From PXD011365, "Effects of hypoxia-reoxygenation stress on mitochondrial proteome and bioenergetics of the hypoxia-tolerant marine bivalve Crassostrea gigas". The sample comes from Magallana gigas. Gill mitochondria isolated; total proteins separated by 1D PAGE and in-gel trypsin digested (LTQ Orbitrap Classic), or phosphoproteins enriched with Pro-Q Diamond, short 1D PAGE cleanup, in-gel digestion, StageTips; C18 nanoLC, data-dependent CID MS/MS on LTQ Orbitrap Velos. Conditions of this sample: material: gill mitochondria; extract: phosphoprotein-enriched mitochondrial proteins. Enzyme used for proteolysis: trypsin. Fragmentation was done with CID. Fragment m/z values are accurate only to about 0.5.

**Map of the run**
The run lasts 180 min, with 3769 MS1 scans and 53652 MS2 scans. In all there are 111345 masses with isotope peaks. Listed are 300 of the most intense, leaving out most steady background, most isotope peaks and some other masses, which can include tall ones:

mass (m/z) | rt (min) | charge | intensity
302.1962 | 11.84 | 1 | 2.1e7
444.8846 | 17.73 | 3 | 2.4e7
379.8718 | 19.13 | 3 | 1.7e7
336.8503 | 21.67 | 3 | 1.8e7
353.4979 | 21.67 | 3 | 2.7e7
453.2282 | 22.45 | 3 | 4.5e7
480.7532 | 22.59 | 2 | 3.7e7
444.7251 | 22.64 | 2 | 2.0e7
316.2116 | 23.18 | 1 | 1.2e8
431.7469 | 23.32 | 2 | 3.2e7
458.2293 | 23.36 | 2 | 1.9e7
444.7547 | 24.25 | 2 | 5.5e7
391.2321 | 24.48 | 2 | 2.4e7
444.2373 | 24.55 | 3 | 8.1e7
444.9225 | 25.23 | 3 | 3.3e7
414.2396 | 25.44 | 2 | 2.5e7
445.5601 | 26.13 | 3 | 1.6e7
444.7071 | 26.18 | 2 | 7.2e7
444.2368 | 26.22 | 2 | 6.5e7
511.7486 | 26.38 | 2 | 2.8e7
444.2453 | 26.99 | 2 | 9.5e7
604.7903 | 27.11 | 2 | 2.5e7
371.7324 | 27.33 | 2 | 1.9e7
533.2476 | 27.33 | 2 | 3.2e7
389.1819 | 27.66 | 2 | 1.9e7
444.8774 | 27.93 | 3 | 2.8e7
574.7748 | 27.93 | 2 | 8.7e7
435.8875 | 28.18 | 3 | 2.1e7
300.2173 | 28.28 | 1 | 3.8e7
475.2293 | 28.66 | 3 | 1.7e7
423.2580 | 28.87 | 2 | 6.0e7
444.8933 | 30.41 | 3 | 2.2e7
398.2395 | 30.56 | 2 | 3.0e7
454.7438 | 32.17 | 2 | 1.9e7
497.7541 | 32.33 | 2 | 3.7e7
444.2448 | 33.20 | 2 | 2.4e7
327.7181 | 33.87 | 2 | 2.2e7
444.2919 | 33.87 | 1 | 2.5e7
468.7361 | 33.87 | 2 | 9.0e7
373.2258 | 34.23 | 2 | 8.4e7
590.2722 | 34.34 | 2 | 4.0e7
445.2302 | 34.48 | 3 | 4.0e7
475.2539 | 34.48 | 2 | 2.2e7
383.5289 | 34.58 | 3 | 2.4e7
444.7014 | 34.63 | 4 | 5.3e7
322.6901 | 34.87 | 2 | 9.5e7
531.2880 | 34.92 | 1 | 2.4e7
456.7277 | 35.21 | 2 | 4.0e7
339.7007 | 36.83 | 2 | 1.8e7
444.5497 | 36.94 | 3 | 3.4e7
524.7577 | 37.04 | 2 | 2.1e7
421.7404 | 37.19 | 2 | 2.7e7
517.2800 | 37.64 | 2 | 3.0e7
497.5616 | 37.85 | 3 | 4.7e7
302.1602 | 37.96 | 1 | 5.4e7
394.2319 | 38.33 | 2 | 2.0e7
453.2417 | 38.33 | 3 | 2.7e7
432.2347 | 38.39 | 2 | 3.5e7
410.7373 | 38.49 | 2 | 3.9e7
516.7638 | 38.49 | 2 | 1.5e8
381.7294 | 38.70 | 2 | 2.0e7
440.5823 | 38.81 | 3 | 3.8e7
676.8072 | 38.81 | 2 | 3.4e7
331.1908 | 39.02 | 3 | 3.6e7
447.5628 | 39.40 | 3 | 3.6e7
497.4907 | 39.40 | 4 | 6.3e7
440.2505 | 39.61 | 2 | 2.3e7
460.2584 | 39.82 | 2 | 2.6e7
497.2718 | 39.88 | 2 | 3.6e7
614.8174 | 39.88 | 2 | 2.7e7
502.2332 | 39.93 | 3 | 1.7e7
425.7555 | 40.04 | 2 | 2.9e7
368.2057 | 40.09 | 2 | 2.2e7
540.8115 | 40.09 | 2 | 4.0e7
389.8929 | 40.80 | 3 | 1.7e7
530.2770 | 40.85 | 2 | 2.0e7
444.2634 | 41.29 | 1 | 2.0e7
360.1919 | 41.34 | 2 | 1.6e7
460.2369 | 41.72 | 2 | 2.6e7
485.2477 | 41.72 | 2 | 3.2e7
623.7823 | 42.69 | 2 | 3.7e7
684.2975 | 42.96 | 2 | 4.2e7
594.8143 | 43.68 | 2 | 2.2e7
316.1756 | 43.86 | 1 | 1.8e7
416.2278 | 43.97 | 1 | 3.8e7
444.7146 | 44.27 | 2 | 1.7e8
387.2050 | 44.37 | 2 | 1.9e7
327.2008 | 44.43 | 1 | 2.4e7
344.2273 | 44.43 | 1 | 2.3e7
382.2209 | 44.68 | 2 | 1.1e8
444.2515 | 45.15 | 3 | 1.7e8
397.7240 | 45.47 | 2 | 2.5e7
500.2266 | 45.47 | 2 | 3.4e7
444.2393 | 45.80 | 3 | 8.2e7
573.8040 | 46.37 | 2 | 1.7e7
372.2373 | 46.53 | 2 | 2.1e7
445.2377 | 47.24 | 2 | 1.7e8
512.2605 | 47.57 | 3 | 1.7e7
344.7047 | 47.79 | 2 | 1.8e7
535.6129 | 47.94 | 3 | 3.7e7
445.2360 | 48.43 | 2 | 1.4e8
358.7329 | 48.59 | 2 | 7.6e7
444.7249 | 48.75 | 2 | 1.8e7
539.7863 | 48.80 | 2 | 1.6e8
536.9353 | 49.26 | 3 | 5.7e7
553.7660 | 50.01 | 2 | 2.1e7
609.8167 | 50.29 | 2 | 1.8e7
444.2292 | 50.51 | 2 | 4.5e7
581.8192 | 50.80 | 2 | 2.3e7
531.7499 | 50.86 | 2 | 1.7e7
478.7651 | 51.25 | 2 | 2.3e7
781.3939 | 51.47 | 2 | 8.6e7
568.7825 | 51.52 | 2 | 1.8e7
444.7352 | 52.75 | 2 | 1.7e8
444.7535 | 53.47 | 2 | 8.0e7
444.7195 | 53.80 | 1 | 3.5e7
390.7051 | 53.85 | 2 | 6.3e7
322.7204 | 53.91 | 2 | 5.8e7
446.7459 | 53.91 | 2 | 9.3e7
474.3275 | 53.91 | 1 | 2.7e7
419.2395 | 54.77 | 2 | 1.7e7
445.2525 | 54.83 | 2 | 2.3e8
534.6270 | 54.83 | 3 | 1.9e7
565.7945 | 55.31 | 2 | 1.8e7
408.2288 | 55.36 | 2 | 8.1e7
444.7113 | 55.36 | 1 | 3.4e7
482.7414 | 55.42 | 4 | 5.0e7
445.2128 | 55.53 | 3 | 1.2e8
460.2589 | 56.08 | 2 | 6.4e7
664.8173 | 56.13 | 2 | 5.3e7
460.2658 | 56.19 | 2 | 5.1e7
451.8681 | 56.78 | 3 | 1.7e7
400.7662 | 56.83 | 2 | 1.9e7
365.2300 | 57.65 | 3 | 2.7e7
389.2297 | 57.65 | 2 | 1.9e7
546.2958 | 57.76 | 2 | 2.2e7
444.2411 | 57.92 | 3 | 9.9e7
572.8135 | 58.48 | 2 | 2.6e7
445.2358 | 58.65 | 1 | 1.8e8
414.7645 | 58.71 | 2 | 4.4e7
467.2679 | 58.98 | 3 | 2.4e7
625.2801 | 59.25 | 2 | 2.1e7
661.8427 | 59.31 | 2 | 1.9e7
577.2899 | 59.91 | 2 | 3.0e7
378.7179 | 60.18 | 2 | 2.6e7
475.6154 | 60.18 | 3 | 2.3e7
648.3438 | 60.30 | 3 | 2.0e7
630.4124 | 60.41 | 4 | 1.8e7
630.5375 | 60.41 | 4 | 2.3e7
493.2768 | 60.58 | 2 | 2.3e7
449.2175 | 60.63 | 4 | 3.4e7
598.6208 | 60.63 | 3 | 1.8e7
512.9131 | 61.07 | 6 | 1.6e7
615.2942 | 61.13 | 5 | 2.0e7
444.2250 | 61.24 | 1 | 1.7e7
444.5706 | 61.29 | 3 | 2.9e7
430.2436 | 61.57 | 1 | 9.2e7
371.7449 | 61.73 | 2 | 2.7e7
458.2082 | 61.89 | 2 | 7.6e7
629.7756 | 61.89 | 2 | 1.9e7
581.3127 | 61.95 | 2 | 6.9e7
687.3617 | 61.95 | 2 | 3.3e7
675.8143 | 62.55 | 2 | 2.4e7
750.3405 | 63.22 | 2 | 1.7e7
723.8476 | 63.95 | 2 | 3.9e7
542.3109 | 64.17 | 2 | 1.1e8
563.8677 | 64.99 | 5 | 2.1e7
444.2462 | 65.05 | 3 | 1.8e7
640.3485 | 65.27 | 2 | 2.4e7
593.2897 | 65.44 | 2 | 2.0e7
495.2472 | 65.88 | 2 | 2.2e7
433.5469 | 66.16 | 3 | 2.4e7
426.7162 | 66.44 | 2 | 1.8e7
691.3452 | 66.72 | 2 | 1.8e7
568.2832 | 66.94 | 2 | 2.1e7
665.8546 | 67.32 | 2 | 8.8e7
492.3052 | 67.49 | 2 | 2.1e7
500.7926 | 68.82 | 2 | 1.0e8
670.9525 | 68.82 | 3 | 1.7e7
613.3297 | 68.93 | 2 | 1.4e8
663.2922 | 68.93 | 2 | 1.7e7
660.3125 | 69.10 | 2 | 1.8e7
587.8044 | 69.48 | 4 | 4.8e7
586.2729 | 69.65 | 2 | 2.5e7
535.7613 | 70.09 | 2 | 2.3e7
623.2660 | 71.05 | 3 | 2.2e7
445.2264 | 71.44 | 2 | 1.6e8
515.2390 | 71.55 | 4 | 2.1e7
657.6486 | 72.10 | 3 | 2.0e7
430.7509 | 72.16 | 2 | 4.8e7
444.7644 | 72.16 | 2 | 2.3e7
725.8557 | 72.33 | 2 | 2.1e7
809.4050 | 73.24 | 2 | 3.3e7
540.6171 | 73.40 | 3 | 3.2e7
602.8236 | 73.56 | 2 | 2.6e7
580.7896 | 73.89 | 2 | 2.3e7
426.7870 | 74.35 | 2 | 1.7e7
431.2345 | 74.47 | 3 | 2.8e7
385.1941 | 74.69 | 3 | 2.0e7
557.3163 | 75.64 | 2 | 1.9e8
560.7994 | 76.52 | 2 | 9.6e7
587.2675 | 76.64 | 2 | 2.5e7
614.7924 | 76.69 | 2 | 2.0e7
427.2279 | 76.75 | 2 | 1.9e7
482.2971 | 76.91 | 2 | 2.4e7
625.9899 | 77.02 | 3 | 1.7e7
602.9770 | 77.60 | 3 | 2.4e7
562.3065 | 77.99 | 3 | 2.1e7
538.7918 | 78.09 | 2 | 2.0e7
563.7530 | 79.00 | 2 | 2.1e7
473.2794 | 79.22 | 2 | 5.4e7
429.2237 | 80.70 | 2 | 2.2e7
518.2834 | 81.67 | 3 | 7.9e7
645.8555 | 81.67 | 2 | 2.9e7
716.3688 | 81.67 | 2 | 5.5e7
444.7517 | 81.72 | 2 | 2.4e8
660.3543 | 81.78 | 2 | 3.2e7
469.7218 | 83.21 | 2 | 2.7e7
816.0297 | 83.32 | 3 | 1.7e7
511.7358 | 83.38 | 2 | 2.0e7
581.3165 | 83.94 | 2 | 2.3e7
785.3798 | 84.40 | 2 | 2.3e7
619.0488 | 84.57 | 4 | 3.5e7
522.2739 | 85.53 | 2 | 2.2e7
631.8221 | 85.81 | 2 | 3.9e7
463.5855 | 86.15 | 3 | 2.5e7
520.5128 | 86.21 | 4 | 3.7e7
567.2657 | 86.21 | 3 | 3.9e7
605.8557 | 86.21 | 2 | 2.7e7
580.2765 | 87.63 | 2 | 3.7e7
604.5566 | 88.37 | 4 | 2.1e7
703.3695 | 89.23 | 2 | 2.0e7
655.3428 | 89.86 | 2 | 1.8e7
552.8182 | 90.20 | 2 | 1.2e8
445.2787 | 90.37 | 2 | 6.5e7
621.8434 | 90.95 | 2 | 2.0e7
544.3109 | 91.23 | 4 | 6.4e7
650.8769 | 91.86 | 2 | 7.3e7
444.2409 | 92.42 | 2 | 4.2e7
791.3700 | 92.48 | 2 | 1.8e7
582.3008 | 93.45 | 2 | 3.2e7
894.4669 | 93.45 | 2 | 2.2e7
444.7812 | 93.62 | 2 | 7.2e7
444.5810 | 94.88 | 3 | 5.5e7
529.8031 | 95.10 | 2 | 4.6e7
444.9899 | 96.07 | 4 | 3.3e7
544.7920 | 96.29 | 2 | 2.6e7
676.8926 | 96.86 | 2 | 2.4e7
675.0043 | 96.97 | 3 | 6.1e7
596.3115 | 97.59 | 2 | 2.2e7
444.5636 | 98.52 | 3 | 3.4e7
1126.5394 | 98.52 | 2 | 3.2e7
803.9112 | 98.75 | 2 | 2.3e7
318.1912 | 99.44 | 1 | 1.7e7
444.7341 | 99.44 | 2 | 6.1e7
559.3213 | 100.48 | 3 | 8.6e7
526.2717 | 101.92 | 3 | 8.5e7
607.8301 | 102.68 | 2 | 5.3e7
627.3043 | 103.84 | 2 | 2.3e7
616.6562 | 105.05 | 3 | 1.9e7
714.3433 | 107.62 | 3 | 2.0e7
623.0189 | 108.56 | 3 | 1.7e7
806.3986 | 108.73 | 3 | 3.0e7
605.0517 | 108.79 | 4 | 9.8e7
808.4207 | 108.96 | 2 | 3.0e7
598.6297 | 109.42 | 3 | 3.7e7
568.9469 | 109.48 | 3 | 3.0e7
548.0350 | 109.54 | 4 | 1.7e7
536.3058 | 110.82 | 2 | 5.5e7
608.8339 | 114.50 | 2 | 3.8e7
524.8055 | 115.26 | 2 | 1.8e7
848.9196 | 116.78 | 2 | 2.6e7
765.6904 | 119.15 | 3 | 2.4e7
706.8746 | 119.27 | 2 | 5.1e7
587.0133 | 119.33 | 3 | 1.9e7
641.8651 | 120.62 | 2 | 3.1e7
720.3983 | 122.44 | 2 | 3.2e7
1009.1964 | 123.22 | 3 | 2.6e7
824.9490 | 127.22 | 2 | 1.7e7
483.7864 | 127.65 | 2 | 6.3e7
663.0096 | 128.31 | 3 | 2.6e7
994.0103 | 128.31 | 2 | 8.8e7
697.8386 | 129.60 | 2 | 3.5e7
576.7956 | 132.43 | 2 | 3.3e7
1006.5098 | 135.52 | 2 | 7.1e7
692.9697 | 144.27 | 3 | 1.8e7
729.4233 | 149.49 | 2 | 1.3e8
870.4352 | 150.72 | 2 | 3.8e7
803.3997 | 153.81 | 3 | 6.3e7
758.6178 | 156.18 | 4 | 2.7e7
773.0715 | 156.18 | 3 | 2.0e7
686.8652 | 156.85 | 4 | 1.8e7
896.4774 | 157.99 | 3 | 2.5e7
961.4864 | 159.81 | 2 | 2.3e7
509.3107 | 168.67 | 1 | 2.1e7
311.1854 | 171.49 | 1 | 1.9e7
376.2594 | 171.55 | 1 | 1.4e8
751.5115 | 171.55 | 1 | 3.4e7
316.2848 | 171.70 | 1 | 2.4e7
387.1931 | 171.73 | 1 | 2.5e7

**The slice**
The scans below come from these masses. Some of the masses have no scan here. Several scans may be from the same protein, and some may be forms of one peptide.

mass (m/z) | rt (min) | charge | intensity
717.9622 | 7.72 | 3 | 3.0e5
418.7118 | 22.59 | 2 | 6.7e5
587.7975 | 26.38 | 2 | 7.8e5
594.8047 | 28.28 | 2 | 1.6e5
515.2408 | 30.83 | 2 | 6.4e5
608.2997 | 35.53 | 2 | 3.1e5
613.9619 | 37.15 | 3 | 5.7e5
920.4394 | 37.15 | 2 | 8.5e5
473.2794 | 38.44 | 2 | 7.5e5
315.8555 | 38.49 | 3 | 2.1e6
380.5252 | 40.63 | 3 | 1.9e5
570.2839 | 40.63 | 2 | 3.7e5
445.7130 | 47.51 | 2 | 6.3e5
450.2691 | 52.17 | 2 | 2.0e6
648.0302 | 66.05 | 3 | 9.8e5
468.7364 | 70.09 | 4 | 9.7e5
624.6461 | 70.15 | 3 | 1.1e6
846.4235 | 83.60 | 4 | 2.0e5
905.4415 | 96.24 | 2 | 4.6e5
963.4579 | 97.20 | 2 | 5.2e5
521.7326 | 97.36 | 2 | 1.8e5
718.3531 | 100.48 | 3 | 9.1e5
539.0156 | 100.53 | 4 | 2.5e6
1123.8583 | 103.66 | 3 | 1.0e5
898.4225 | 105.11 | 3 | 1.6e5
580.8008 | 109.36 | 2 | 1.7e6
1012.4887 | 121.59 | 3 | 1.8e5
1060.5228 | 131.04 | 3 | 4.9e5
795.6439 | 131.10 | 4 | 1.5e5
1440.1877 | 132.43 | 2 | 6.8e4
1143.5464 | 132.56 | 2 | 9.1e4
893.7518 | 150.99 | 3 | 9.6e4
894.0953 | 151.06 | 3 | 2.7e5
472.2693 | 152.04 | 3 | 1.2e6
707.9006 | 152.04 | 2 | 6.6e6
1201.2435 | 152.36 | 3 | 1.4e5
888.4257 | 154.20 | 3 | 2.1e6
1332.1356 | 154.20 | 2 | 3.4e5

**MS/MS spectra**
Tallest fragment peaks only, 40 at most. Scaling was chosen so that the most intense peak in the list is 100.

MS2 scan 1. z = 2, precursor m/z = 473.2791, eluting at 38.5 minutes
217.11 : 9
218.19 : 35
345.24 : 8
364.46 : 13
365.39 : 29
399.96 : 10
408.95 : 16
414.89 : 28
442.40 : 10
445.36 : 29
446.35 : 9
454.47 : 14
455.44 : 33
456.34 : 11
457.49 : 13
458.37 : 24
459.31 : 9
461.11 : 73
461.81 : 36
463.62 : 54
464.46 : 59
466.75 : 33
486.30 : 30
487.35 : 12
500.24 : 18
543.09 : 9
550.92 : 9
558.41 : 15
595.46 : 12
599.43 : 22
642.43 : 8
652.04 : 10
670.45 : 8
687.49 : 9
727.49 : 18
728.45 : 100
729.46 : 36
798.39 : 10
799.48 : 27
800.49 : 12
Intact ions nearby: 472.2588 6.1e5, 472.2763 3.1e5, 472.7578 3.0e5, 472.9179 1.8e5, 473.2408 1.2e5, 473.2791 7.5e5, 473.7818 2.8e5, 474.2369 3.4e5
Hits: {"FRVPVEAK": "99%"}
Annotation:
y2	218.19
y6	642.43
y7	798.39
y7^2	399.96
b4	500.24
b5	599.43
b6	728.45
b7	799.48
p-H2O^2	464.46
b6 iso1	729.46
b7 iso1	800.49

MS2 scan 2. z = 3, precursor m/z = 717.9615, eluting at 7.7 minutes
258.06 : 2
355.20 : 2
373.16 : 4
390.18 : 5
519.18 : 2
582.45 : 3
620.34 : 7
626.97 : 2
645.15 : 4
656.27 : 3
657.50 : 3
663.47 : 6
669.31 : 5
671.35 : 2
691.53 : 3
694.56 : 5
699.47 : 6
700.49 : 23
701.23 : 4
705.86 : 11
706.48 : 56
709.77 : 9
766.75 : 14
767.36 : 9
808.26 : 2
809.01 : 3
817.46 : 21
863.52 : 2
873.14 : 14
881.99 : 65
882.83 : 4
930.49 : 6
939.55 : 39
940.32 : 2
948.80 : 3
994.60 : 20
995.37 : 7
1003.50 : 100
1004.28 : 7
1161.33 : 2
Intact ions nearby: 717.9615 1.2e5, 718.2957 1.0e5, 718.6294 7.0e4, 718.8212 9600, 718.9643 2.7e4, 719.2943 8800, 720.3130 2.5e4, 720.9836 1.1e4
Hits: {"THTTSQC(pam)SEDKENTEDQQ": "70%"}
Annotation:
y3	390.18
y4	519.18
y5	620.34
y7	863.52
b6	656.27
b10	1161.33
b11^2	645.15
b12^2	709.77
b13^2	766.75
b14^2	817.46
b15^2	881.99
b16^2	939.55
b17^2	1003.50
y3-NH3	373.16
b15-H2O^2	873.14
b16-H2O^2	930.49
b17-H2O^2	994.60

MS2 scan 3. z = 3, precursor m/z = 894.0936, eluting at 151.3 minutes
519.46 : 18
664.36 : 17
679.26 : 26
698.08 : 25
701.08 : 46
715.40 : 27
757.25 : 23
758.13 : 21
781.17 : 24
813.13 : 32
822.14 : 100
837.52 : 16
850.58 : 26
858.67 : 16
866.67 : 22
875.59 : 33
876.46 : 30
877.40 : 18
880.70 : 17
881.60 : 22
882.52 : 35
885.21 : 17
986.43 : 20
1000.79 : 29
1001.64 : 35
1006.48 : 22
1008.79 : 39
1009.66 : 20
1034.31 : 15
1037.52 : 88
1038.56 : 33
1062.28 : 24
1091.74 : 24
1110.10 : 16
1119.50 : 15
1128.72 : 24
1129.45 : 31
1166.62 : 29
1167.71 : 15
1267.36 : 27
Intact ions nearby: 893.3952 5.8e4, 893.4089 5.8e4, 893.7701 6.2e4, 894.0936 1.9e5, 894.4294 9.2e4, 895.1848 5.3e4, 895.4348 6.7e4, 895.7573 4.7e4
Hits: {"SFGGISDQEIYSYILNNVQEQM(ox)K at M+1": "90%"}
Annotation:
y5	679.26
y8	1006.48
y9	1119.50
y16^2	1008.79
b7	664.36
b10	1034.31
b14^2	781.17
b15^2	837.52
b20^2	1129.45
b22^2	1267.36
b13-H2O^2	715.40

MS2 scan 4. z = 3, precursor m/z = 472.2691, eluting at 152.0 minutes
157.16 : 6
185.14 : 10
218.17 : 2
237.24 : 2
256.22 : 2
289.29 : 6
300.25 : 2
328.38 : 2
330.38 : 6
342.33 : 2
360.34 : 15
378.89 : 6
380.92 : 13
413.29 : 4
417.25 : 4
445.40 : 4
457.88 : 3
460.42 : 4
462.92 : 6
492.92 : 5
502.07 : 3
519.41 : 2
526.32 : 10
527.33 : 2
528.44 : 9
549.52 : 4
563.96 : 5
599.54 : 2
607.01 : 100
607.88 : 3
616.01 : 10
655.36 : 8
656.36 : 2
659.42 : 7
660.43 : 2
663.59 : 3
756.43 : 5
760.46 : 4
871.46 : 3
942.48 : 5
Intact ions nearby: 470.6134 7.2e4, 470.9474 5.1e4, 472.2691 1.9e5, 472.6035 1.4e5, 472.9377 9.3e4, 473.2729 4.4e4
Hits: {"ALDLLETWIAAAK": "99%"}
Annotation:
y2	218.17
y3	289.29
y4	360.34
y6	659.42
y6^2	330.38
y7	760.46
y7^2	380.92
y8^2	445.40
y9^2	502.07
y11^2	616.01
b2	185.14
b3	300.25
b4	413.29
b5	526.32
b6	655.36
b7	756.43
b7^2	378.89
b8	942.48
b9^2	528.44
b10^2	563.96
b11^2	599.54
y8-H2O	871.46
y9-H2O^2	492.92
y11-H2O^2	607.01
b8-H2O^2	462.92
a2	157.16
b5 iso1	527.33
b6 iso1	656.36
y6 iso1	660.43

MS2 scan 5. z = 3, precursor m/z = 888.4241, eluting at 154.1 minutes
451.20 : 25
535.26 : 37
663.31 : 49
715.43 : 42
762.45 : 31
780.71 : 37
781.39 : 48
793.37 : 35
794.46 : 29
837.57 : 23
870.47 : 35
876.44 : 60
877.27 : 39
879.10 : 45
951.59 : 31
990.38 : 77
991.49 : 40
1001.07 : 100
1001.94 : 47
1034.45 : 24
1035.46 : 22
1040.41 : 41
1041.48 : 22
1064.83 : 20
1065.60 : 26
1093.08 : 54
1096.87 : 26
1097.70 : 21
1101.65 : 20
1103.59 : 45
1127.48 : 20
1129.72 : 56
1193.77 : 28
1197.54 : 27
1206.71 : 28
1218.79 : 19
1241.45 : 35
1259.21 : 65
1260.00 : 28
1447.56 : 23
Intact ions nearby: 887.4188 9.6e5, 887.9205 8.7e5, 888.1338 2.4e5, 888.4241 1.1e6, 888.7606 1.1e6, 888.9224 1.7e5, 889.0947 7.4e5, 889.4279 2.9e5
Hits: {"SFGGISDQEIYSYILNNVQEQMK": "90%"}
Annotation:
y4	535.26
y5	663.31
y6	762.45
y7	876.44
y8	990.38
y9	1103.59
y18^2	1101.65
b10	1034.45
b11	1197.54
b13	1447.56
b14^2	780.71
b15^2	837.57
b17^2	951.59
b19^2	1064.83
b20^2	1129.72
b21^2	1193.77
b22^2	1259.21
b13-H2O^2	715.43
y7 iso1	877.27
y8 iso1	991.49

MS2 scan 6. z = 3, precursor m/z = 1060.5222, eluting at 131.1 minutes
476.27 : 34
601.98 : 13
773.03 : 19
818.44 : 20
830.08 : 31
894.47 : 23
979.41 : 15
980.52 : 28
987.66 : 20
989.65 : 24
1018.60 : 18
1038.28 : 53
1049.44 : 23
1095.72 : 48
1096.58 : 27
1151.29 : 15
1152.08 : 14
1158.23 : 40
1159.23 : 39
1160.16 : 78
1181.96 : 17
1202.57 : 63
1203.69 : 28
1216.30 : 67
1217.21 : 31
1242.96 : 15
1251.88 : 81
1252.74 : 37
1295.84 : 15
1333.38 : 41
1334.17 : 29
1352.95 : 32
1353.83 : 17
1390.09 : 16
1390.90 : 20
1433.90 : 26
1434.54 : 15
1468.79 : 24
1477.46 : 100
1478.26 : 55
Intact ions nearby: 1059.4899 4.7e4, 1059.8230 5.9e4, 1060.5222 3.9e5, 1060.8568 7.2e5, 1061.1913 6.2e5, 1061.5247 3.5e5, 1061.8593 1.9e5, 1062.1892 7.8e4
Hits: {"LLSSNYALQDTWENRWPSTVENVPFGR": "99%"}
Annotation:
y4	476.27
y7	818.44
y9	1018.60
y11	1202.57
y11^2	601.98
y13^2	773.03
y14^2	830.08
y15^2	894.47
y16^2	987.66
y18^2	1095.72
y20^2	1216.30
y21^2	1251.88
y22^2	1333.38
y23^2	1390.09
y24^2	1433.90
y25^2	1477.46
b16^2	989.65
b20^2	1181.96
b23^2	1352.95
b16-H2O^2	980.52
y17^2 or b17^2	1038.28
y11 iso1	1203.69

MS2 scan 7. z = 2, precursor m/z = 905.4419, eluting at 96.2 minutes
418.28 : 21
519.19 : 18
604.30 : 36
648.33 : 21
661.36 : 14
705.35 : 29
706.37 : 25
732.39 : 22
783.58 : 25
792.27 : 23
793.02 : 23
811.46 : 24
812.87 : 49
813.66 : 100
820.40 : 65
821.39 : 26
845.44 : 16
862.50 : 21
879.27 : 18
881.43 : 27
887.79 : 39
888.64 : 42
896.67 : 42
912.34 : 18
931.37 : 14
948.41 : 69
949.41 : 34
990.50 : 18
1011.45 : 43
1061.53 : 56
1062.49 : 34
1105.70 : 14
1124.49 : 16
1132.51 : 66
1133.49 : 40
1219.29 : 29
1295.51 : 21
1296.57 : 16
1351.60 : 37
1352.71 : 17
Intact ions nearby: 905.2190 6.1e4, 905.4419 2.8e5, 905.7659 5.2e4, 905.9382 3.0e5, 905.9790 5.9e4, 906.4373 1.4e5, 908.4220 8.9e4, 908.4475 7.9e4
Hits: {"LLSSNYALQDTWENR": "99%"}
Annotation:
y3	418.28
y4	604.30
y5	705.35
y6	820.40
y7	948.41
y8	1061.53
y9	1132.51
y10	1295.51
y10^2	648.33
b8	862.50
b9	990.50
b10	1105.70
y7-NH3	931.37
y13-H2O^2	783.58
b6-NH3	661.36
b7-NH3	732.39
b8-NH3	845.44
p-H2O^2	896.67
y6 iso1	821.39
y7 iso1	949.41
y8 iso1	1062.49
y9 iso1	1133.49
y10 iso1	1296.57

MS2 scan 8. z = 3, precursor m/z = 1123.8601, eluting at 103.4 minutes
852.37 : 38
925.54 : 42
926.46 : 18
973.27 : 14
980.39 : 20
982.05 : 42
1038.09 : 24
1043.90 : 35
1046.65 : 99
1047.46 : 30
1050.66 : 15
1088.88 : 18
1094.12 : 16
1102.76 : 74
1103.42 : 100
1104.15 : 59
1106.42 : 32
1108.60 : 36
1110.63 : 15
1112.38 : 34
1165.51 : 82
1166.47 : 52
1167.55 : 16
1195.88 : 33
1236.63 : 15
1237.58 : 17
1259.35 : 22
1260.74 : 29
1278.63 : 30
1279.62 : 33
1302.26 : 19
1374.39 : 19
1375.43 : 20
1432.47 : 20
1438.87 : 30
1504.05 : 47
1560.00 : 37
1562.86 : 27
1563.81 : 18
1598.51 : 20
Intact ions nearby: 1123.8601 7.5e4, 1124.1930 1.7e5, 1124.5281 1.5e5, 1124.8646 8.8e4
Hits: {"NHLEWSPTRDPEEEELELGQQTQDYVAR": "99%"}
Annotation:
y7	852.37
y8	980.39
y9	1108.60
y10	1165.51
y11	1278.63
y22^2	1302.26
y24^2	1438.87
y26^2	1560.00
b10	1236.63
b15^2	925.54
b16^2	982.05
b17^2	1046.65
b18^2	1102.76
b20^2	1195.88
b21^2	1259.35
b23^2	1374.39
b26^2	1562.86
b27^2	1598.51
y11-H2O	1260.74
b18-H2O^2	1094.12
y10 iso1	1166.47

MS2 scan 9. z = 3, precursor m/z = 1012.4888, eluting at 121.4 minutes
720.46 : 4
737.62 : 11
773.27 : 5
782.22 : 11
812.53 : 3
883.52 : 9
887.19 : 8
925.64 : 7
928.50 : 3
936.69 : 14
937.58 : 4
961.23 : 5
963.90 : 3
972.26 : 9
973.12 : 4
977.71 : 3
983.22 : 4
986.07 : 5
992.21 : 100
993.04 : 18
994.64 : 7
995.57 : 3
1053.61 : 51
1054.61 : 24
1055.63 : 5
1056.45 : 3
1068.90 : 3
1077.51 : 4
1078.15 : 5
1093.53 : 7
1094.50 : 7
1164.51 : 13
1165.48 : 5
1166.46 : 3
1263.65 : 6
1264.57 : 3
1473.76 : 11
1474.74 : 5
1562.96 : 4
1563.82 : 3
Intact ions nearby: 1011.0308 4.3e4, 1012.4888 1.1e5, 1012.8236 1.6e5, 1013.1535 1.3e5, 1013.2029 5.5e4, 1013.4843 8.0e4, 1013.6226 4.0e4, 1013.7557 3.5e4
Hits: {"RLQEIGDIQPPEDAPIVADEEEEWTR": "90%"}
Annotation:
y5	720.46
y8	1093.53
y9	1164.51
y10	1263.65
y12	1473.76
y17^2	992.21
b7	812.53
b8	925.64
b9	1053.61
b14	1562.96
b14^2	782.22
b16^2	887.19
b17^2	936.69
b18^2	972.26
b13-H2O^2 or y12^2	737.62
b9 iso1	1054.61
y9 iso1	1165.48
y10 iso1	1264.57
b14 iso1	1563.82

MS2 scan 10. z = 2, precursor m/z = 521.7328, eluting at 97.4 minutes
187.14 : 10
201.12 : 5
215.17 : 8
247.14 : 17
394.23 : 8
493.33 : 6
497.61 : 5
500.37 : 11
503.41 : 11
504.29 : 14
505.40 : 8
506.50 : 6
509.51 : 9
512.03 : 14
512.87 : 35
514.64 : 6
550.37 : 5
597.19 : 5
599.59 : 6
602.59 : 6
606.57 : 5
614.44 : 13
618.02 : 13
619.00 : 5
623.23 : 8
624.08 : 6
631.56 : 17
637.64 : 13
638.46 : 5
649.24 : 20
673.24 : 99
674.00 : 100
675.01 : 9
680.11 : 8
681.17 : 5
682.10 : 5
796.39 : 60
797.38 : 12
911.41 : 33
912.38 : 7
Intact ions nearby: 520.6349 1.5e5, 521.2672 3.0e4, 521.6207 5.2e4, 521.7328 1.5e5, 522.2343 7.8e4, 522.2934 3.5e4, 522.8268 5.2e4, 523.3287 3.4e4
Hits: {"MDFMELEK": "90%"}
Annotation:
y5	649.24
y6	796.39
y7	911.41
b2	247.14
b3	394.23
y4-H2O	500.37
p-H2O^2	512.87
y6 iso1	797.38
y7 iso1	912.38

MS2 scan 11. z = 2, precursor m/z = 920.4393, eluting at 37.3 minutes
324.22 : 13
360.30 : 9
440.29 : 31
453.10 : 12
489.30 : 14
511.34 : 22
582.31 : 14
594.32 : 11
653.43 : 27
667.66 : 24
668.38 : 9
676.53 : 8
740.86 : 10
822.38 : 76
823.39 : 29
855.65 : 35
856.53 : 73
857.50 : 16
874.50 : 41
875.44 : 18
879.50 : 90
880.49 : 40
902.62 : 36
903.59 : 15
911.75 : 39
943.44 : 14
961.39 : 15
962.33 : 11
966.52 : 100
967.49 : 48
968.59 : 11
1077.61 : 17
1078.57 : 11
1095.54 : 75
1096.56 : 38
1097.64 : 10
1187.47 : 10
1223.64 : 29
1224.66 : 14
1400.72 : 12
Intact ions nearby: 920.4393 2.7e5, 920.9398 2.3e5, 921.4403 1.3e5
Hits: {"(ac)-STEEQKESPEAAAPAPR": "99%"}
Annotation:
y4	440.29
y5	511.34
y6	582.31
y7	653.43
y9	879.50
y10	966.52
y11	1095.54
y12	1223.64
y13^2	676.53
b3	360.30
b4	489.30
b7	874.50
b8	961.39
b10	1187.47
b10^2	594.32
b13	1400.72
y11-H2O	1077.61
b8-H2O	943.44
p-H2O^2	911.75
b7 iso1	875.44
y9 iso1	880.49
b8 iso1	962.33
y10 iso1	967.49
y11 iso1	1096.56
y12 iso1	1224.66

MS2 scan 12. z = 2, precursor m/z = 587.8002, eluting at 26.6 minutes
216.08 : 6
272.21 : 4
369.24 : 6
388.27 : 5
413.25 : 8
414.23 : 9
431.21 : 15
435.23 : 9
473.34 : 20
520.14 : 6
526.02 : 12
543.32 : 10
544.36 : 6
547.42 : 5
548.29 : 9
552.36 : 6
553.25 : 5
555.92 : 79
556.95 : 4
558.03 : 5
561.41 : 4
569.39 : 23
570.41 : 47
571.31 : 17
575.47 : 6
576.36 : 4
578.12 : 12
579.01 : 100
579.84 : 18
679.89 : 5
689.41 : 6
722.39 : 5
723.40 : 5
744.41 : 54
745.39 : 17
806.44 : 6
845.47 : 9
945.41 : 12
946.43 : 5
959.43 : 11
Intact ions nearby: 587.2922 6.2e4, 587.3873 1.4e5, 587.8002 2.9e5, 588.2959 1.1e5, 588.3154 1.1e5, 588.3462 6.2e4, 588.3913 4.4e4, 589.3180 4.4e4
Hits: {"TNNTPVLC(cam)QK": "98%"}
Annotation:
y3	435.23
y4	548.29
y6	744.41
y7	845.47
y8	959.43
b2	216.08
b4	431.21
b4-H2O	413.25
b7-H2O	722.39
b4-NH3 or y7-H2O^2	414.23
p-H2O^2	579.01
y6 iso1	745.39

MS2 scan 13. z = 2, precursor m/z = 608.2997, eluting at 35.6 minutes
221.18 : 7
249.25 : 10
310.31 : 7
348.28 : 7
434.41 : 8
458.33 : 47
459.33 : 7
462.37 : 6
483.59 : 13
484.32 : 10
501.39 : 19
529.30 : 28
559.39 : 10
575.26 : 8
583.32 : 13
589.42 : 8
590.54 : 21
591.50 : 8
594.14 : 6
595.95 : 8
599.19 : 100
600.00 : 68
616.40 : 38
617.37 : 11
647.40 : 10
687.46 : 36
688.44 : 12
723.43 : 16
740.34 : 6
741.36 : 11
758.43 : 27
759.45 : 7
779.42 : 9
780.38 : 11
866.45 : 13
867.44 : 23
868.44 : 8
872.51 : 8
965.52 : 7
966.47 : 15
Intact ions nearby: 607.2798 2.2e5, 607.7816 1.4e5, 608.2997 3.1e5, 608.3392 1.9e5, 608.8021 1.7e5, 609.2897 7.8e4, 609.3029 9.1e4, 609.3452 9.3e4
Hits: {"DVENAAGTPVSR": "99%"}
Annotation:
y4	458.33
y5	559.39
y6	616.40
y7	687.46
y9	872.51
b5	529.30
b6-NH3	583.32
b8-H2O	740.34
b8-NH3	741.36
y10^2 or a5	501.39
y8 or b8	758.43
p-H2O^2	599.19
y4 iso1	459.33
y6 iso1	617.37
y7 iso1	688.44

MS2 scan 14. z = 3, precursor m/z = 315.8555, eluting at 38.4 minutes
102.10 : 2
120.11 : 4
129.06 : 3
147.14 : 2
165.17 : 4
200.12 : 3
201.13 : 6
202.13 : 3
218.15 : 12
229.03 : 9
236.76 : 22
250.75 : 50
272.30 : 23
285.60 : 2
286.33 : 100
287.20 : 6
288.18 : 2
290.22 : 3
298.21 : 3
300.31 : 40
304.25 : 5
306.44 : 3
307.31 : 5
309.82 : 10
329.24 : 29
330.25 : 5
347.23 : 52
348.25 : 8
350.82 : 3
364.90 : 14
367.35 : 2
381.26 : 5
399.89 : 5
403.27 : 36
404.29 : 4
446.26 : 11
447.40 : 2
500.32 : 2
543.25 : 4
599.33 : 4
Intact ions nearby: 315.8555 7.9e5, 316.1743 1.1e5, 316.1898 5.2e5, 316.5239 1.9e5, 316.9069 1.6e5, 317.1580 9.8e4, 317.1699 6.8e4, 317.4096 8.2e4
Same neutral mass as scan 1, at another charge and at about the same time. The peaks in common include that scan's b4, b5, y2 and y7^2.
Hits: {"FRVPVEAK": "99%"}
Annotation:
y1	147.14
y2	218.15
y3	347.23
y4	446.26
y5	543.25
y5^2	272.30
y7^2	399.89
b2	304.25
b3	403.27
b4	500.32
b4^2	250.75
b5	599.33
b5^2	300.31
b6^2	364.90
y1-H2O	129.06
y2-H2O	200.12
y2-NH3	201.13
y3-H2O	329.24
p-H2O^3	309.82
b3 iso1	404.29
y4 iso1	447.40

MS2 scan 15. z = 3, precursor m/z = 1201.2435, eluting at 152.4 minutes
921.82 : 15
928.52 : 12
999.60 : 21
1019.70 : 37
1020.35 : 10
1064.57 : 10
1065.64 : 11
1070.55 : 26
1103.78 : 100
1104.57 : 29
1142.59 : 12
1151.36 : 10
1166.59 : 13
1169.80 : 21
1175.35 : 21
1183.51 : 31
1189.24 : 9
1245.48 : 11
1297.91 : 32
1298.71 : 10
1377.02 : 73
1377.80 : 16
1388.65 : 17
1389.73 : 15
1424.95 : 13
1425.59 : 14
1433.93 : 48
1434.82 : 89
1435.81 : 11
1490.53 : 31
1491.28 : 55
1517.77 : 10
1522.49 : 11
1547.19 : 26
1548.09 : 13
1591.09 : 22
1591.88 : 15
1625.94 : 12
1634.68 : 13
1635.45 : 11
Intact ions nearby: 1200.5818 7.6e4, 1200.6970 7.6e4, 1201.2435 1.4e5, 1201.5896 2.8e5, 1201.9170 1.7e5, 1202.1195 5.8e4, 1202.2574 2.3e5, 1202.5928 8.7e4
Hits: {"GYNSSLLN(deam)GTSLGMPAPVRDETFEGFDSVLIEGK": "30%"}
Annotation:
y10	1064.57
y18^2	1019.70
y20^2	1103.78
y24^2	1297.91
y26^2	1377.02
y27^2	1433.93
y28^2	1490.53
y29^2	1547.19
y30^2	1591.09
y31^2	1634.68
b29^2	1522.49

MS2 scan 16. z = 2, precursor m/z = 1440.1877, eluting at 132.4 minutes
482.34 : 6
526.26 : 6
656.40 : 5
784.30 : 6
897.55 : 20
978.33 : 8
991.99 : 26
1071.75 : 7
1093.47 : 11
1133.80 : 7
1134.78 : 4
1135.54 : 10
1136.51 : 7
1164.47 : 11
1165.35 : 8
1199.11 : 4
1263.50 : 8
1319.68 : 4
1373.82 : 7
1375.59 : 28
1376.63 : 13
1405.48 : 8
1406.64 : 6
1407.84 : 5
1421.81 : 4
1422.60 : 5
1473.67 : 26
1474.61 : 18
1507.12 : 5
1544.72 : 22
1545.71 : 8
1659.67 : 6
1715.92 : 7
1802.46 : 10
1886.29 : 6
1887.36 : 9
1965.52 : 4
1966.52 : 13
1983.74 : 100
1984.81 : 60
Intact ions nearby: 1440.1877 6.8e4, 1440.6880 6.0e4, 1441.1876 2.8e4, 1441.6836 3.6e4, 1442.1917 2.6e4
Compared with scan 9, the neutral mass is about 156.08 Da lighter. The peaks in common include that scan's y8, y9, y10, y12 and y17^2. Shifted by that mass: scan 9's b7 to 656.40 (b6 here), b9 to 897.55 (b8 here), b14 to 1406.64 (b13 here).
Hits: {"LQEIGDIQPPEDAPIVADEEEEWTR": "99%"}
Annotation:
y7	978.33
y8	1093.47
y9	1164.47
y10	1263.50
y11	1376.63
y12	1473.67
y13	1544.72
y14	1659.67
y17^2	991.99
y23^2	1319.68
b6	656.40
b8	897.55
b13	1406.64
b16	1715.92
y9 iso1	1165.35
y12 iso1	1474.61
y13 iso1	1545.71

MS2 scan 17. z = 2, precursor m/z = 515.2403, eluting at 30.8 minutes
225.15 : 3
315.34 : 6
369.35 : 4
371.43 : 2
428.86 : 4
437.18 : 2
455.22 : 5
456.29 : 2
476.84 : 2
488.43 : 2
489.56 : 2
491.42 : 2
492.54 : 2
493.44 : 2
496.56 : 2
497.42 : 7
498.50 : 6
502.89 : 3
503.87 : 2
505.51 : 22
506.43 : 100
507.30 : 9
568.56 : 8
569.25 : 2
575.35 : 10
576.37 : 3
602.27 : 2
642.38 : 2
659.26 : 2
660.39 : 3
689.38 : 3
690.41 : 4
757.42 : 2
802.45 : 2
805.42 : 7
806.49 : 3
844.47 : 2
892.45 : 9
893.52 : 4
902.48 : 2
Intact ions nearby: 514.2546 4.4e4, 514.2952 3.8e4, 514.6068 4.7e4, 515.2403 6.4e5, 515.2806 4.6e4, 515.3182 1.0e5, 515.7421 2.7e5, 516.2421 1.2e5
Hits: {"HSDDGFPVR": "99%"}
Annotation:
y5	575.35
y6	690.41
y7	805.42
y8	892.45
b2	225.15
b4	455.22
b6	659.26
b4-H2O	437.18
p-H2O^2	506.43
b4 iso1	456.29
y5 iso1	576.37
y7 iso1	806.49
y8 iso1	893.52

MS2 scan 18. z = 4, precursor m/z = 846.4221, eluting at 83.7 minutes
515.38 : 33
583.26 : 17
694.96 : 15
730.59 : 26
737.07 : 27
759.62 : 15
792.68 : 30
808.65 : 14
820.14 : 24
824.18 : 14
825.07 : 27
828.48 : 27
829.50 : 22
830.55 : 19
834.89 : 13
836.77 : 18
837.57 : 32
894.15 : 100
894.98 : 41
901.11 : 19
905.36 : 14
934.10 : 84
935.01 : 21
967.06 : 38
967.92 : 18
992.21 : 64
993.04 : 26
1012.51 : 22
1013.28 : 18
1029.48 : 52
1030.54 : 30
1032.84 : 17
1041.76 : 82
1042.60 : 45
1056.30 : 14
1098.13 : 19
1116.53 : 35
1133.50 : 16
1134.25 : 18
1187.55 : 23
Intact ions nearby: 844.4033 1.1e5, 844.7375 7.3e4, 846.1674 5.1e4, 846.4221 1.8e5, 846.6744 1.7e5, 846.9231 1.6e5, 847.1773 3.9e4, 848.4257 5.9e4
Hits: {"TNMHVVEFSEERNNVPVVLASPEDGKVQEK at M+1": "80%"}
Annotation:
y9	1029.48
y9^2	515.38
y10	1116.53
y11	1187.55
y17^2	905.36
y20^3	737.07
y24^3	901.11
y26^3	967.06
y28^3	1056.30
b5	583.26
b12^2	730.59
b15^2	894.15
b17^2	992.21
b18^2	1041.76
b18^3	694.96
b19^2	1098.13
b20^2	1133.50
y9-NH3 or y27^3	1012.51
y9 iso1	1030.54

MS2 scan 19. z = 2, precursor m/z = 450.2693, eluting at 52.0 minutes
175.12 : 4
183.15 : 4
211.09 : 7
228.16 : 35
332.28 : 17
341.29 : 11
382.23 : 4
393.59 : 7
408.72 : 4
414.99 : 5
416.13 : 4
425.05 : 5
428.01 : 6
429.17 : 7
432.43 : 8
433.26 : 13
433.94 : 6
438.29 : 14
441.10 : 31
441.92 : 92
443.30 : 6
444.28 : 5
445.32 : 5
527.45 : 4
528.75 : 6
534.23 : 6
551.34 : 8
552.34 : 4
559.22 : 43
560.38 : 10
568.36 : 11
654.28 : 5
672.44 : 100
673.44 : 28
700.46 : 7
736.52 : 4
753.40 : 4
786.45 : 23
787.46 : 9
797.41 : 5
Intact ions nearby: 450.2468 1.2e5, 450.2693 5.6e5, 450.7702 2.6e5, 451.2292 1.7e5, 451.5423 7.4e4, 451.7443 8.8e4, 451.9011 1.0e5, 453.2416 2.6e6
Hits: {"INLNIGQK": "99%"}
Annotation:
y3	332.28
y5	559.22
y6	672.44
y7	786.45
b2	228.16
b3	341.29
b5	568.36
b7	753.40
b2-NH3	211.09
b4-NH3	438.29
b5-NH3	551.34
b7-NH3	736.52
p-H2O^2	441.10
b5-NH3 iso1	552.34
y5 iso1	560.38
y6 iso1	673.44
y7 iso1	787.46

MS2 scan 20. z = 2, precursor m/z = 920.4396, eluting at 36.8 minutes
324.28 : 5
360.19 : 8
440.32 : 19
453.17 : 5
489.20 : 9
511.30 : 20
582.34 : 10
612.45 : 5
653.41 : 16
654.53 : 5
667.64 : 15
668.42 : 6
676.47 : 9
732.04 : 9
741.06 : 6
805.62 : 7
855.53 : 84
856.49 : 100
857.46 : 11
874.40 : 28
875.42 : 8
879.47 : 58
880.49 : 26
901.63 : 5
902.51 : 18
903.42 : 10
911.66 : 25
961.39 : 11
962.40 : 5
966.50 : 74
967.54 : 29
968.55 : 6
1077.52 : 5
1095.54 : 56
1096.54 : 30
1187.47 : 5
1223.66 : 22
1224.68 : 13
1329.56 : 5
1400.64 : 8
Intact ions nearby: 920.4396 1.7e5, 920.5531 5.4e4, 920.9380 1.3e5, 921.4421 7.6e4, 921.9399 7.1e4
The same precursor as scan 11. Shared peaks include scan 11's y5, y6, y7, y9, y10, y11, y12 and y13^2.
Hits: {"(ac)-STEEQKESPEAAAPAPR": "99%"}
Annotation:
y4	440.32
y5	511.30
y6	582.34
y7	653.41
y9	879.47
y10	966.50
y11	1095.54
y12	1223.66
y12^2	612.45
y13^2	676.47
y14^2	741.06
y15^2	805.62
b3	360.19
b4	489.20
b7	874.40
b8	961.39
b10	1187.47
b12	1329.56
b13	1400.64
y11-H2O	1077.52
y14-H2O^2	732.04
p-H2O^2	911.66
y7 iso1	654.53
b7 iso1	875.42
y9 iso1	880.49
b8 iso1	962.40
y10 iso1	967.54
y11 iso1	1096.54
y12 iso1	1224.68

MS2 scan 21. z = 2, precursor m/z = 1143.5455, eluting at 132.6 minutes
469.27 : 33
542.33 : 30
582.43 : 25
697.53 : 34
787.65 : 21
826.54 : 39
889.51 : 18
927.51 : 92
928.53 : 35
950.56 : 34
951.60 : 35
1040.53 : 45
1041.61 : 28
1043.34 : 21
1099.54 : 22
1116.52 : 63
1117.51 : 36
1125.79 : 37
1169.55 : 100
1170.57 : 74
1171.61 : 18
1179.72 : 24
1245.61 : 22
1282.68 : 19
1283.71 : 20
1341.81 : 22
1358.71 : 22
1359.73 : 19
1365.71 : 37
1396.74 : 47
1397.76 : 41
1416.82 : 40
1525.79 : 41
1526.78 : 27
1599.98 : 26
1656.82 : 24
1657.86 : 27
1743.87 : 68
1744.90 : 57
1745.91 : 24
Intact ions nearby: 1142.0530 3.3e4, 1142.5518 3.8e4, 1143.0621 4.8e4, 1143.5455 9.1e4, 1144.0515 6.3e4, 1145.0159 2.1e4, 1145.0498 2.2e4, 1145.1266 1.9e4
Hits: {"SLQNVSMENIELTEDIMYR at M+1": "99%"}
Annotation:
y3	469.27
y4	582.43
y5	697.53
y6	826.54
y7	927.51
y8	1040.53
y9	1169.55
y10	1282.68
y11	1396.74
y12	1525.79
y13	1656.82
y14	1743.87
y17^2	1043.34
b5	542.33
b8	889.51
b10	1116.52
b11	1245.61
b12	1358.71
b10-NH3	1099.54
b12-NH3	1341.81
y7 iso1	928.53
y8 iso1	1041.61
b10 iso1	1117.51
y9 iso1	1170.57
b12 iso1	1359.73
y11 iso1	1397.76
y12 iso1	1526.78
y13 iso1	1657.86
y14 iso1	1744.90

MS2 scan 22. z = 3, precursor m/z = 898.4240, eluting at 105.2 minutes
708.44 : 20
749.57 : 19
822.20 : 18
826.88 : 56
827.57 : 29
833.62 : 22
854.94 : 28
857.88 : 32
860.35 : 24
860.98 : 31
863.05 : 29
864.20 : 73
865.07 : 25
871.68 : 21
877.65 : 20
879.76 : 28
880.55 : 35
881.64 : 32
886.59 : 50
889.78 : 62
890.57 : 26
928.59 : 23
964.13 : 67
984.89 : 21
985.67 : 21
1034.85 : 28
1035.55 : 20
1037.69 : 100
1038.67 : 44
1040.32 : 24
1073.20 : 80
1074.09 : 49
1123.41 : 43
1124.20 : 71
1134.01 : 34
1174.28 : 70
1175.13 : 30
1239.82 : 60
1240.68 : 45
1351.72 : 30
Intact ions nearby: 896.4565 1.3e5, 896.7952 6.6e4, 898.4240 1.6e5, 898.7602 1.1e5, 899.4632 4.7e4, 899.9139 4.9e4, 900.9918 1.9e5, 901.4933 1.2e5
Hits: {"ITMTTAFFNAMTHQETHQELANR at M+1": "85%"}
Annotation:
y14^2	833.62
y16^2	964.13
y17^2	1037.69
y18^2	1073.20
y19^2	1123.41
y19^3	749.57
y20^2	1174.28
y21^2	1239.82
y21^3	826.88
b15^2	863.05

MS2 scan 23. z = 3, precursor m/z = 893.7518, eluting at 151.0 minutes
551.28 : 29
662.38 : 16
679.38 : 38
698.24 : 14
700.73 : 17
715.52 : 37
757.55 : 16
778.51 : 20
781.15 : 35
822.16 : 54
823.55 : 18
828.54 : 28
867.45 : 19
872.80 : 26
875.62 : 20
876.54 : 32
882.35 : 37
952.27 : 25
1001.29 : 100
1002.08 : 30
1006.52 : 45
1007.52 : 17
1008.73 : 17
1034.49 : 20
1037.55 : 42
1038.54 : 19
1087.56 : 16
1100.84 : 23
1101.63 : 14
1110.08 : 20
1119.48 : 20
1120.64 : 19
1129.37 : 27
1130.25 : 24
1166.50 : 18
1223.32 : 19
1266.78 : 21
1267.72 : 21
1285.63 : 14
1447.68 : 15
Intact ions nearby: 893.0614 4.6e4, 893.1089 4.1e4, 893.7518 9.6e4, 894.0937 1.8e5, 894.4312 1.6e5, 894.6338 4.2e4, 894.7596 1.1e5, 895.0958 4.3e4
Against scan 5, the neutral mass is about 15.98 Da heavier. Recurring here: that scan's b10, b13 and b14^2. Moved by the same mass: scan 5's y4 to 551.28, y5 to 679.38, y6 to 778.51, y8 to 1006.52, y9 to 1119.48.
Hits: {"SFGGISDQEIYSYILNNVQEQM(ox)K": "90%"}
Annotation:
y4	551.28
y5	679.38
y6	778.51
y8	1006.52
y9	1119.48
y11^2	698.24
y13^2	823.55
y19^2	1166.50
y21^2	1223.32
b10	1034.49
b13	1447.68
b14^2	781.15
b18^2	1001.29
y5-NH3	662.38
b13-H2O^2	715.52
b15-H2O^2	828.54
y8 iso1	1007.52

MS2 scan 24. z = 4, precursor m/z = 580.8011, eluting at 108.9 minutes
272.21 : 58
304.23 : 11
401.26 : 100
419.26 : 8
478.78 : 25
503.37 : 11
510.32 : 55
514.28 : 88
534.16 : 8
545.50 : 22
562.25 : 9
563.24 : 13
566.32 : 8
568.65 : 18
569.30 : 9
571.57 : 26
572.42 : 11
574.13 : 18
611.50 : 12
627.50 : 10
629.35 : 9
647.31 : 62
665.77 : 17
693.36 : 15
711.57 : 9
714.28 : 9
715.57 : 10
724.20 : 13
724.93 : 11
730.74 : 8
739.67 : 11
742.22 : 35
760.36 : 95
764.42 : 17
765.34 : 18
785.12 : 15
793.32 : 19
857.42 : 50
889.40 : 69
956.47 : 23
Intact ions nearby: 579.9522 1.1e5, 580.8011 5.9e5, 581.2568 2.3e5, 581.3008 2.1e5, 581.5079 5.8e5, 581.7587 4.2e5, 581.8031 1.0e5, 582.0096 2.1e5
Hits: not identified

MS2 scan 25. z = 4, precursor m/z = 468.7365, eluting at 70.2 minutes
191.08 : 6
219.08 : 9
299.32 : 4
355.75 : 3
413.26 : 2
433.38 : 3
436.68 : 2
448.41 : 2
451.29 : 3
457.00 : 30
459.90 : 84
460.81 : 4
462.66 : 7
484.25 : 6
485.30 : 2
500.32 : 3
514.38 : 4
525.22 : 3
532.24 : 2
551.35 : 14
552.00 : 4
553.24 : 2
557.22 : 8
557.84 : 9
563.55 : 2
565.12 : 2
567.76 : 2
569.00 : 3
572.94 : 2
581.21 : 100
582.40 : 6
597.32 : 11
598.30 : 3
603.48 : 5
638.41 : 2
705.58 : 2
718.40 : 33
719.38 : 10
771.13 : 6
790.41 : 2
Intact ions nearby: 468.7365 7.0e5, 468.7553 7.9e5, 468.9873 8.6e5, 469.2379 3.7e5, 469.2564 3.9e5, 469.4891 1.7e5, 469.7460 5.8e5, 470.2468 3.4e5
Hits: {"MAEMAEKEELILAHEK": "99%"}
Annotation:
y3	413.26
y4	484.25
y5	597.32
y5^2	299.32
y12^2	705.58
y13^2	771.13
y14^3	557.22
y15^3	581.21
b9^2	525.22
y14-H2O^3	551.35
y5 iso1	598.30

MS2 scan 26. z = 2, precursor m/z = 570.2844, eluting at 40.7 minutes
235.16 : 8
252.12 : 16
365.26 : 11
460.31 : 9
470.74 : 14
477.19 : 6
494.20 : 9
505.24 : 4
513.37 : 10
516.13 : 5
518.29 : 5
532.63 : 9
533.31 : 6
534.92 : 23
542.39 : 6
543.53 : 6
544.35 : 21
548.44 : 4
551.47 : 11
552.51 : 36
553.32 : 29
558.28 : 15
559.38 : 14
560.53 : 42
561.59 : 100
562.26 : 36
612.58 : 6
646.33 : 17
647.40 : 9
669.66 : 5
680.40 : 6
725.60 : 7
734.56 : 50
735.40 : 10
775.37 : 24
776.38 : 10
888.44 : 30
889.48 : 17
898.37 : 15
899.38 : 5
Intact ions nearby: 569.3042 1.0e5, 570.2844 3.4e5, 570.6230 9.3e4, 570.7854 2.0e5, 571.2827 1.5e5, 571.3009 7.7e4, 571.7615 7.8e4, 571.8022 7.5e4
Hits: {"NHLEWSPTR": "99%"}
Annotation:
y4	460.31
y5	646.33
y6	775.37
y7	888.44
y8^2	513.37
b2	252.12
b3	365.26
b4	494.20
b5	680.40
b2-NH3	235.16
b4-NH3	477.19
p-H2O^2	561.59
p-NH3^2	562.26
y5 iso1	647.40
y6 iso1	776.38
y7 iso1	889.48

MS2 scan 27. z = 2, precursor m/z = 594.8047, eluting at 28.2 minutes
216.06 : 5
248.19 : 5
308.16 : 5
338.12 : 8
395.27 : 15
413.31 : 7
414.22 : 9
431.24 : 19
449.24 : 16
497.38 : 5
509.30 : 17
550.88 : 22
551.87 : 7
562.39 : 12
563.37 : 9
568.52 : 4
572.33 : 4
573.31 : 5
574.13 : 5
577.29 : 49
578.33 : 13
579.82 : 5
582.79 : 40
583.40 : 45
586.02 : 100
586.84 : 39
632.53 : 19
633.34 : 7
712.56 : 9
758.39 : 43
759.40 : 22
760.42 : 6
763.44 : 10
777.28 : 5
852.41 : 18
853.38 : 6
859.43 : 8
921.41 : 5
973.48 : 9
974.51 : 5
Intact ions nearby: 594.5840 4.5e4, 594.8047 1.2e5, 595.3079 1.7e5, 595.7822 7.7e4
Against scan 12, this peptide measures about 14.01 Da heavier. Recurring here: scan 12's b2. Moved by the same mass: scan 12's y3 to 449.24, y4 to 562.39, y6 to 758.39, y7 to 859.43, y8 to 973.48.
Hits: {"TNNTPVLC(pam)QK": "75%"}
Annotation:
y3	449.24
y4	562.39
y6	758.39
y7	859.43
y8	973.48
b2	216.06
b4-H2O	413.31
b4-NH3	414.22
b4 or y3-H2O	431.24
p-H2O^2	586.02
y6 iso1	759.40
y8 iso1	974.51

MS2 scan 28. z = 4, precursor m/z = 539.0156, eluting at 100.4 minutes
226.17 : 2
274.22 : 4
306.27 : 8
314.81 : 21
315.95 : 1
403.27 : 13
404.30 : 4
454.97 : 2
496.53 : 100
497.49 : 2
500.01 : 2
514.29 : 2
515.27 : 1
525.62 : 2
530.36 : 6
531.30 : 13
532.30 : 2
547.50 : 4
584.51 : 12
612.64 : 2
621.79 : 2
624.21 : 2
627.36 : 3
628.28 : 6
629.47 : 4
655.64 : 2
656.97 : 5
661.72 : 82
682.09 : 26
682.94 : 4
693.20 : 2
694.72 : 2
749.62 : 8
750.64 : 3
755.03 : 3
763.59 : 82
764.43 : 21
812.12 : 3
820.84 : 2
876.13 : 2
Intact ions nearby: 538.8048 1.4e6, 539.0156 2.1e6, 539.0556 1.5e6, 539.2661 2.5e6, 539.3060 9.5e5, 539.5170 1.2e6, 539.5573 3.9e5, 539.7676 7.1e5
Hits: {"ANVDHLFDHVVDYPQEVR": "99%"}
Annotation:
y2	274.22
y3	403.27
y4	531.30
y5	628.28
y5^2	314.81
b12^2	682.09
b13^2	763.59
b14^2	812.12
b15^3	584.51
y3 iso1	404.30
y4 iso1	532.30

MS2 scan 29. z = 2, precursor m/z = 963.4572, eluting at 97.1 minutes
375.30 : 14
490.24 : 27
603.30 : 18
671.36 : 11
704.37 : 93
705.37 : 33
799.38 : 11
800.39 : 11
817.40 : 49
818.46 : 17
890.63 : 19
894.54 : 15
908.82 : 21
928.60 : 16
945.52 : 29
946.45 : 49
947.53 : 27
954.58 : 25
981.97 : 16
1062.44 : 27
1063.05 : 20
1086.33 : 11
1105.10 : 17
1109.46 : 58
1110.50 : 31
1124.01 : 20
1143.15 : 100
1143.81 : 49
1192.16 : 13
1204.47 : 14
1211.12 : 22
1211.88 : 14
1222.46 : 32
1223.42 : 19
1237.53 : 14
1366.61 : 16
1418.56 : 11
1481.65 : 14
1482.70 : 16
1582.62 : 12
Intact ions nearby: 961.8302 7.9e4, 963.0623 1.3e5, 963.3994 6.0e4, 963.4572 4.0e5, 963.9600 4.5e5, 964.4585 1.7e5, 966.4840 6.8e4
Hits: {"AGSQTDEQYEITLDSIR": "99%"}
Annotation:
y3	375.30
y4	490.24
y5	603.30
y6	704.37
y7	817.40
y8	946.45
y9	1109.46
y10	1237.53
y11	1366.61
y12	1481.65
y13	1582.62
b11	1222.46
y7-NH3	800.39
y15-H2O^2	890.63
b7-H2O	671.36
b11-H2O	1204.47
b13-H2O	1418.56
y7-H2O or b8-H2O	799.38
p-H2O^2	954.58
y6 iso1	705.37
y7 iso1	818.46
y8 iso1	947.53
y9 iso1	1110.50
b11 iso1	1223.42
y12 iso1	1482.70

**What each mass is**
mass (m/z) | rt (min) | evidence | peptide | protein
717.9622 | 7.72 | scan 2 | THTTSQC(pam)SEDKENTEDQQ (uncertain) | Synaptic vesicle membrane protein VAT-1-like protein (K1Q9Q6), if the peptide is right
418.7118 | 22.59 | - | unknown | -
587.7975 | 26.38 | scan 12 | TNNTPVLC(cam)QK | 28S ribosomal protein S27, mitochondrial (A0A8W8ICR8)
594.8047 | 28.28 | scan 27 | TNNTPVLC(pam)QK (uncertain) | 28S ribosomal protein S27, mitochondrial (A0A8W8ICR8), if the peptide is right
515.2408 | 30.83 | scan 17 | HSDDGFPVR | 28S ribosomal protein S27, mitochondrial (A0A8W8ICR8)
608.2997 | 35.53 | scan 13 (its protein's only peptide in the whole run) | DVENAAGTPVSR | Ninjurin-1 (A0A8W8IKK2) (rests on one peptide)
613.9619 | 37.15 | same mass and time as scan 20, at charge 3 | (ac)-STEEQKESPEAAAPAPR | Synaptic vesicle membrane protein VAT-1-like protein (K1Q9Q6)
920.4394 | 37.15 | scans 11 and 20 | (ac)-STEEQKESPEAAAPAPR | Synaptic vesicle membrane protein VAT-1-like protein (K1Q9Q6)
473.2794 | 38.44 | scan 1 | FRVPVEAK | 28S ribosomal protein S27, mitochondrial (A0A8W8ICR8)
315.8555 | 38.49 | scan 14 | FRVPVEAK | 28S ribosomal protein S27, mitochondrial (A0A8W8ICR8)
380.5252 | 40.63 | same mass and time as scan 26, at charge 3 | NHLEWSPTR | 28S ribosomal protein S27, mitochondrial (A0A8W8ICR8)
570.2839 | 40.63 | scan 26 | NHLEWSPTR | 28S ribosomal protein S27, mitochondrial (A0A8W8ICR8)
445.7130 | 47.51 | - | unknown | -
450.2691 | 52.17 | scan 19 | INLNIGQK | 28S ribosomal protein S5, mitochondrial (K1PCF3)
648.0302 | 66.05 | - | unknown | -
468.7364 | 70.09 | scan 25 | MAEMAEKEELILAHEK | 28S ribosomal protein S27, mitochondrial (A0A8W8ICR8)
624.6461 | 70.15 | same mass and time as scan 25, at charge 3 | MAEMAEKEELILAHEK | 28S ribosomal protein S27, mitochondrial (A0A8W8ICR8)
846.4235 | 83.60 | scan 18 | TNMHVVEFSEERNNVPVVLASPEDGKVQEK at M+1 (uncertain) | 28S ribosomal protein S5, mitochondrial (K1PCF3), if the peptide is right
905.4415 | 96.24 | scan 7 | LLSSNYALQDTWENR | 28S ribosomal protein S27, mitochondrial (A0A8W8ICR8)
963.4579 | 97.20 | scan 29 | AGSQTDEQYEITLDSIR | 28S ribosomal protein S5, mitochondrial (K1PCF3)
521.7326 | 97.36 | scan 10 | MDFMELEK | Elongation factor G, mitochondrial (K1QST9)
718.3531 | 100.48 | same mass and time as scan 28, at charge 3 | ANVDHLFDHVVDYPQEVR | Synaptic vesicle membrane protein VAT-1-like protein (K1Q9Q6)
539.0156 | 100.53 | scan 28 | ANVDHLFDHVVDYPQEVR | Synaptic vesicle membrane protein VAT-1-like protein (K1Q9Q6)
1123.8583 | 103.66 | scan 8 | NHLEWSPTRDPEEEELELGQQTQDYVAR | 28S ribosomal protein S27, mitochondrial (A0A8W8ICR8)
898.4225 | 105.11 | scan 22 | ITMTTAFFNAMTHQETHQELANR at M+1 | 28S ribosomal protein S5, mitochondrial (K1PCF3)
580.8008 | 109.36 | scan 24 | unknown | -
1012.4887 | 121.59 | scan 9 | RLQEIGDIQPPEDAPIVADEEEEWTR | 28S ribosomal protein S27, mitochondrial (A0A8W8ICR8)
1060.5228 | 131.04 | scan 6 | LLSSNYALQDTWENRWPSTVENVPFGR | 28S ribosomal protein S27, mitochondrial (A0A8W8ICR8)
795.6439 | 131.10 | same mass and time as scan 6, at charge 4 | LLSSNYALQDTWENRWPSTVENVPFGR | 28S ribosomal protein S27, mitochondrial (A0A8W8ICR8)
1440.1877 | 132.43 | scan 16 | LQEIGDIQPPEDAPIVADEEEEWTR | 28S ribosomal protein S27, mitochondrial (A0A8W8ICR8)
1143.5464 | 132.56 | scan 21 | SLQNVSMENIELTEDIMYR at M+1 | 28S ribosomal protein S27, mitochondrial (A0A8W8ICR8)
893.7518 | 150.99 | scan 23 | SFGGISDQEIYSYILNNVQEQM(ox)K | 28S ribosomal protein S27, mitochondrial (A0A8W8ICR8)
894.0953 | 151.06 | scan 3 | SFGGISDQEIYSYILNNVQEQM(ox)K at M+1 | 28S ribosomal protein S27, mitochondrial (A0A8W8ICR8)
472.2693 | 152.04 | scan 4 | ALDLLETWIAAAK | a variant or close relative of 28S ribosomal protein S27, mitochondrial (A0A8W8ICR8)
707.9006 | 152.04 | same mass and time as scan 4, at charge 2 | ALDLLETWIAAAK | a variant or close relative of 28S ribosomal protein S27, mitochondrial (A0A8W8ICR8)
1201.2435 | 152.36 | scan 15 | GYNSSLLN(deam)GTSLGMPAPVRDETFEGFDSVLIEGK (only a guess) | 28S ribosomal protein S5, mitochondrial (K1PCF3), if the peptide is right
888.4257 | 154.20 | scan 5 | SFGGISDQEIYSYILNNVQEQMK | 28S ribosomal protein S27, mitochondrial (A0A8W8ICR8)
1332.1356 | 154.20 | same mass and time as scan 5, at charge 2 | SFGGISDQEIYSYILNNVQEQMK | 28S ribosomal protein S27, mitochondrial (A0A8W8ICR8)

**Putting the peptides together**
- Scans 1, 3, 4, 5, 6, 7, 8, 9, 12, 14, 16, 17, 21, 23, 25 and 26: 13 peptides of 28S ribosomal protein S27, mitochondrial (A0A8W8ICR8, Magallana gigas) or of its close relatives. Scan 27 may belong here too.
- Scans 11, 20 and 28: 2 peptides of Synaptic vesicle membrane protein VAT-1-like protein (CGI_10017469, K1Q9Q6, Magallana gigas). These scans cover residues 2-18 and 212-229 of its 400 residues. Scan 2 may belong here too.
- Scans 19, 22 and 29: 3 peptides of 28S ribosomal protein S5, mitochondrial (CGI_10003840, K1PCF3, Magallana gigas). These scans cover residues 961-968, 995-1011 and 1179-1201 of its 1313 residues. Scans 15 and 18 may belong here too.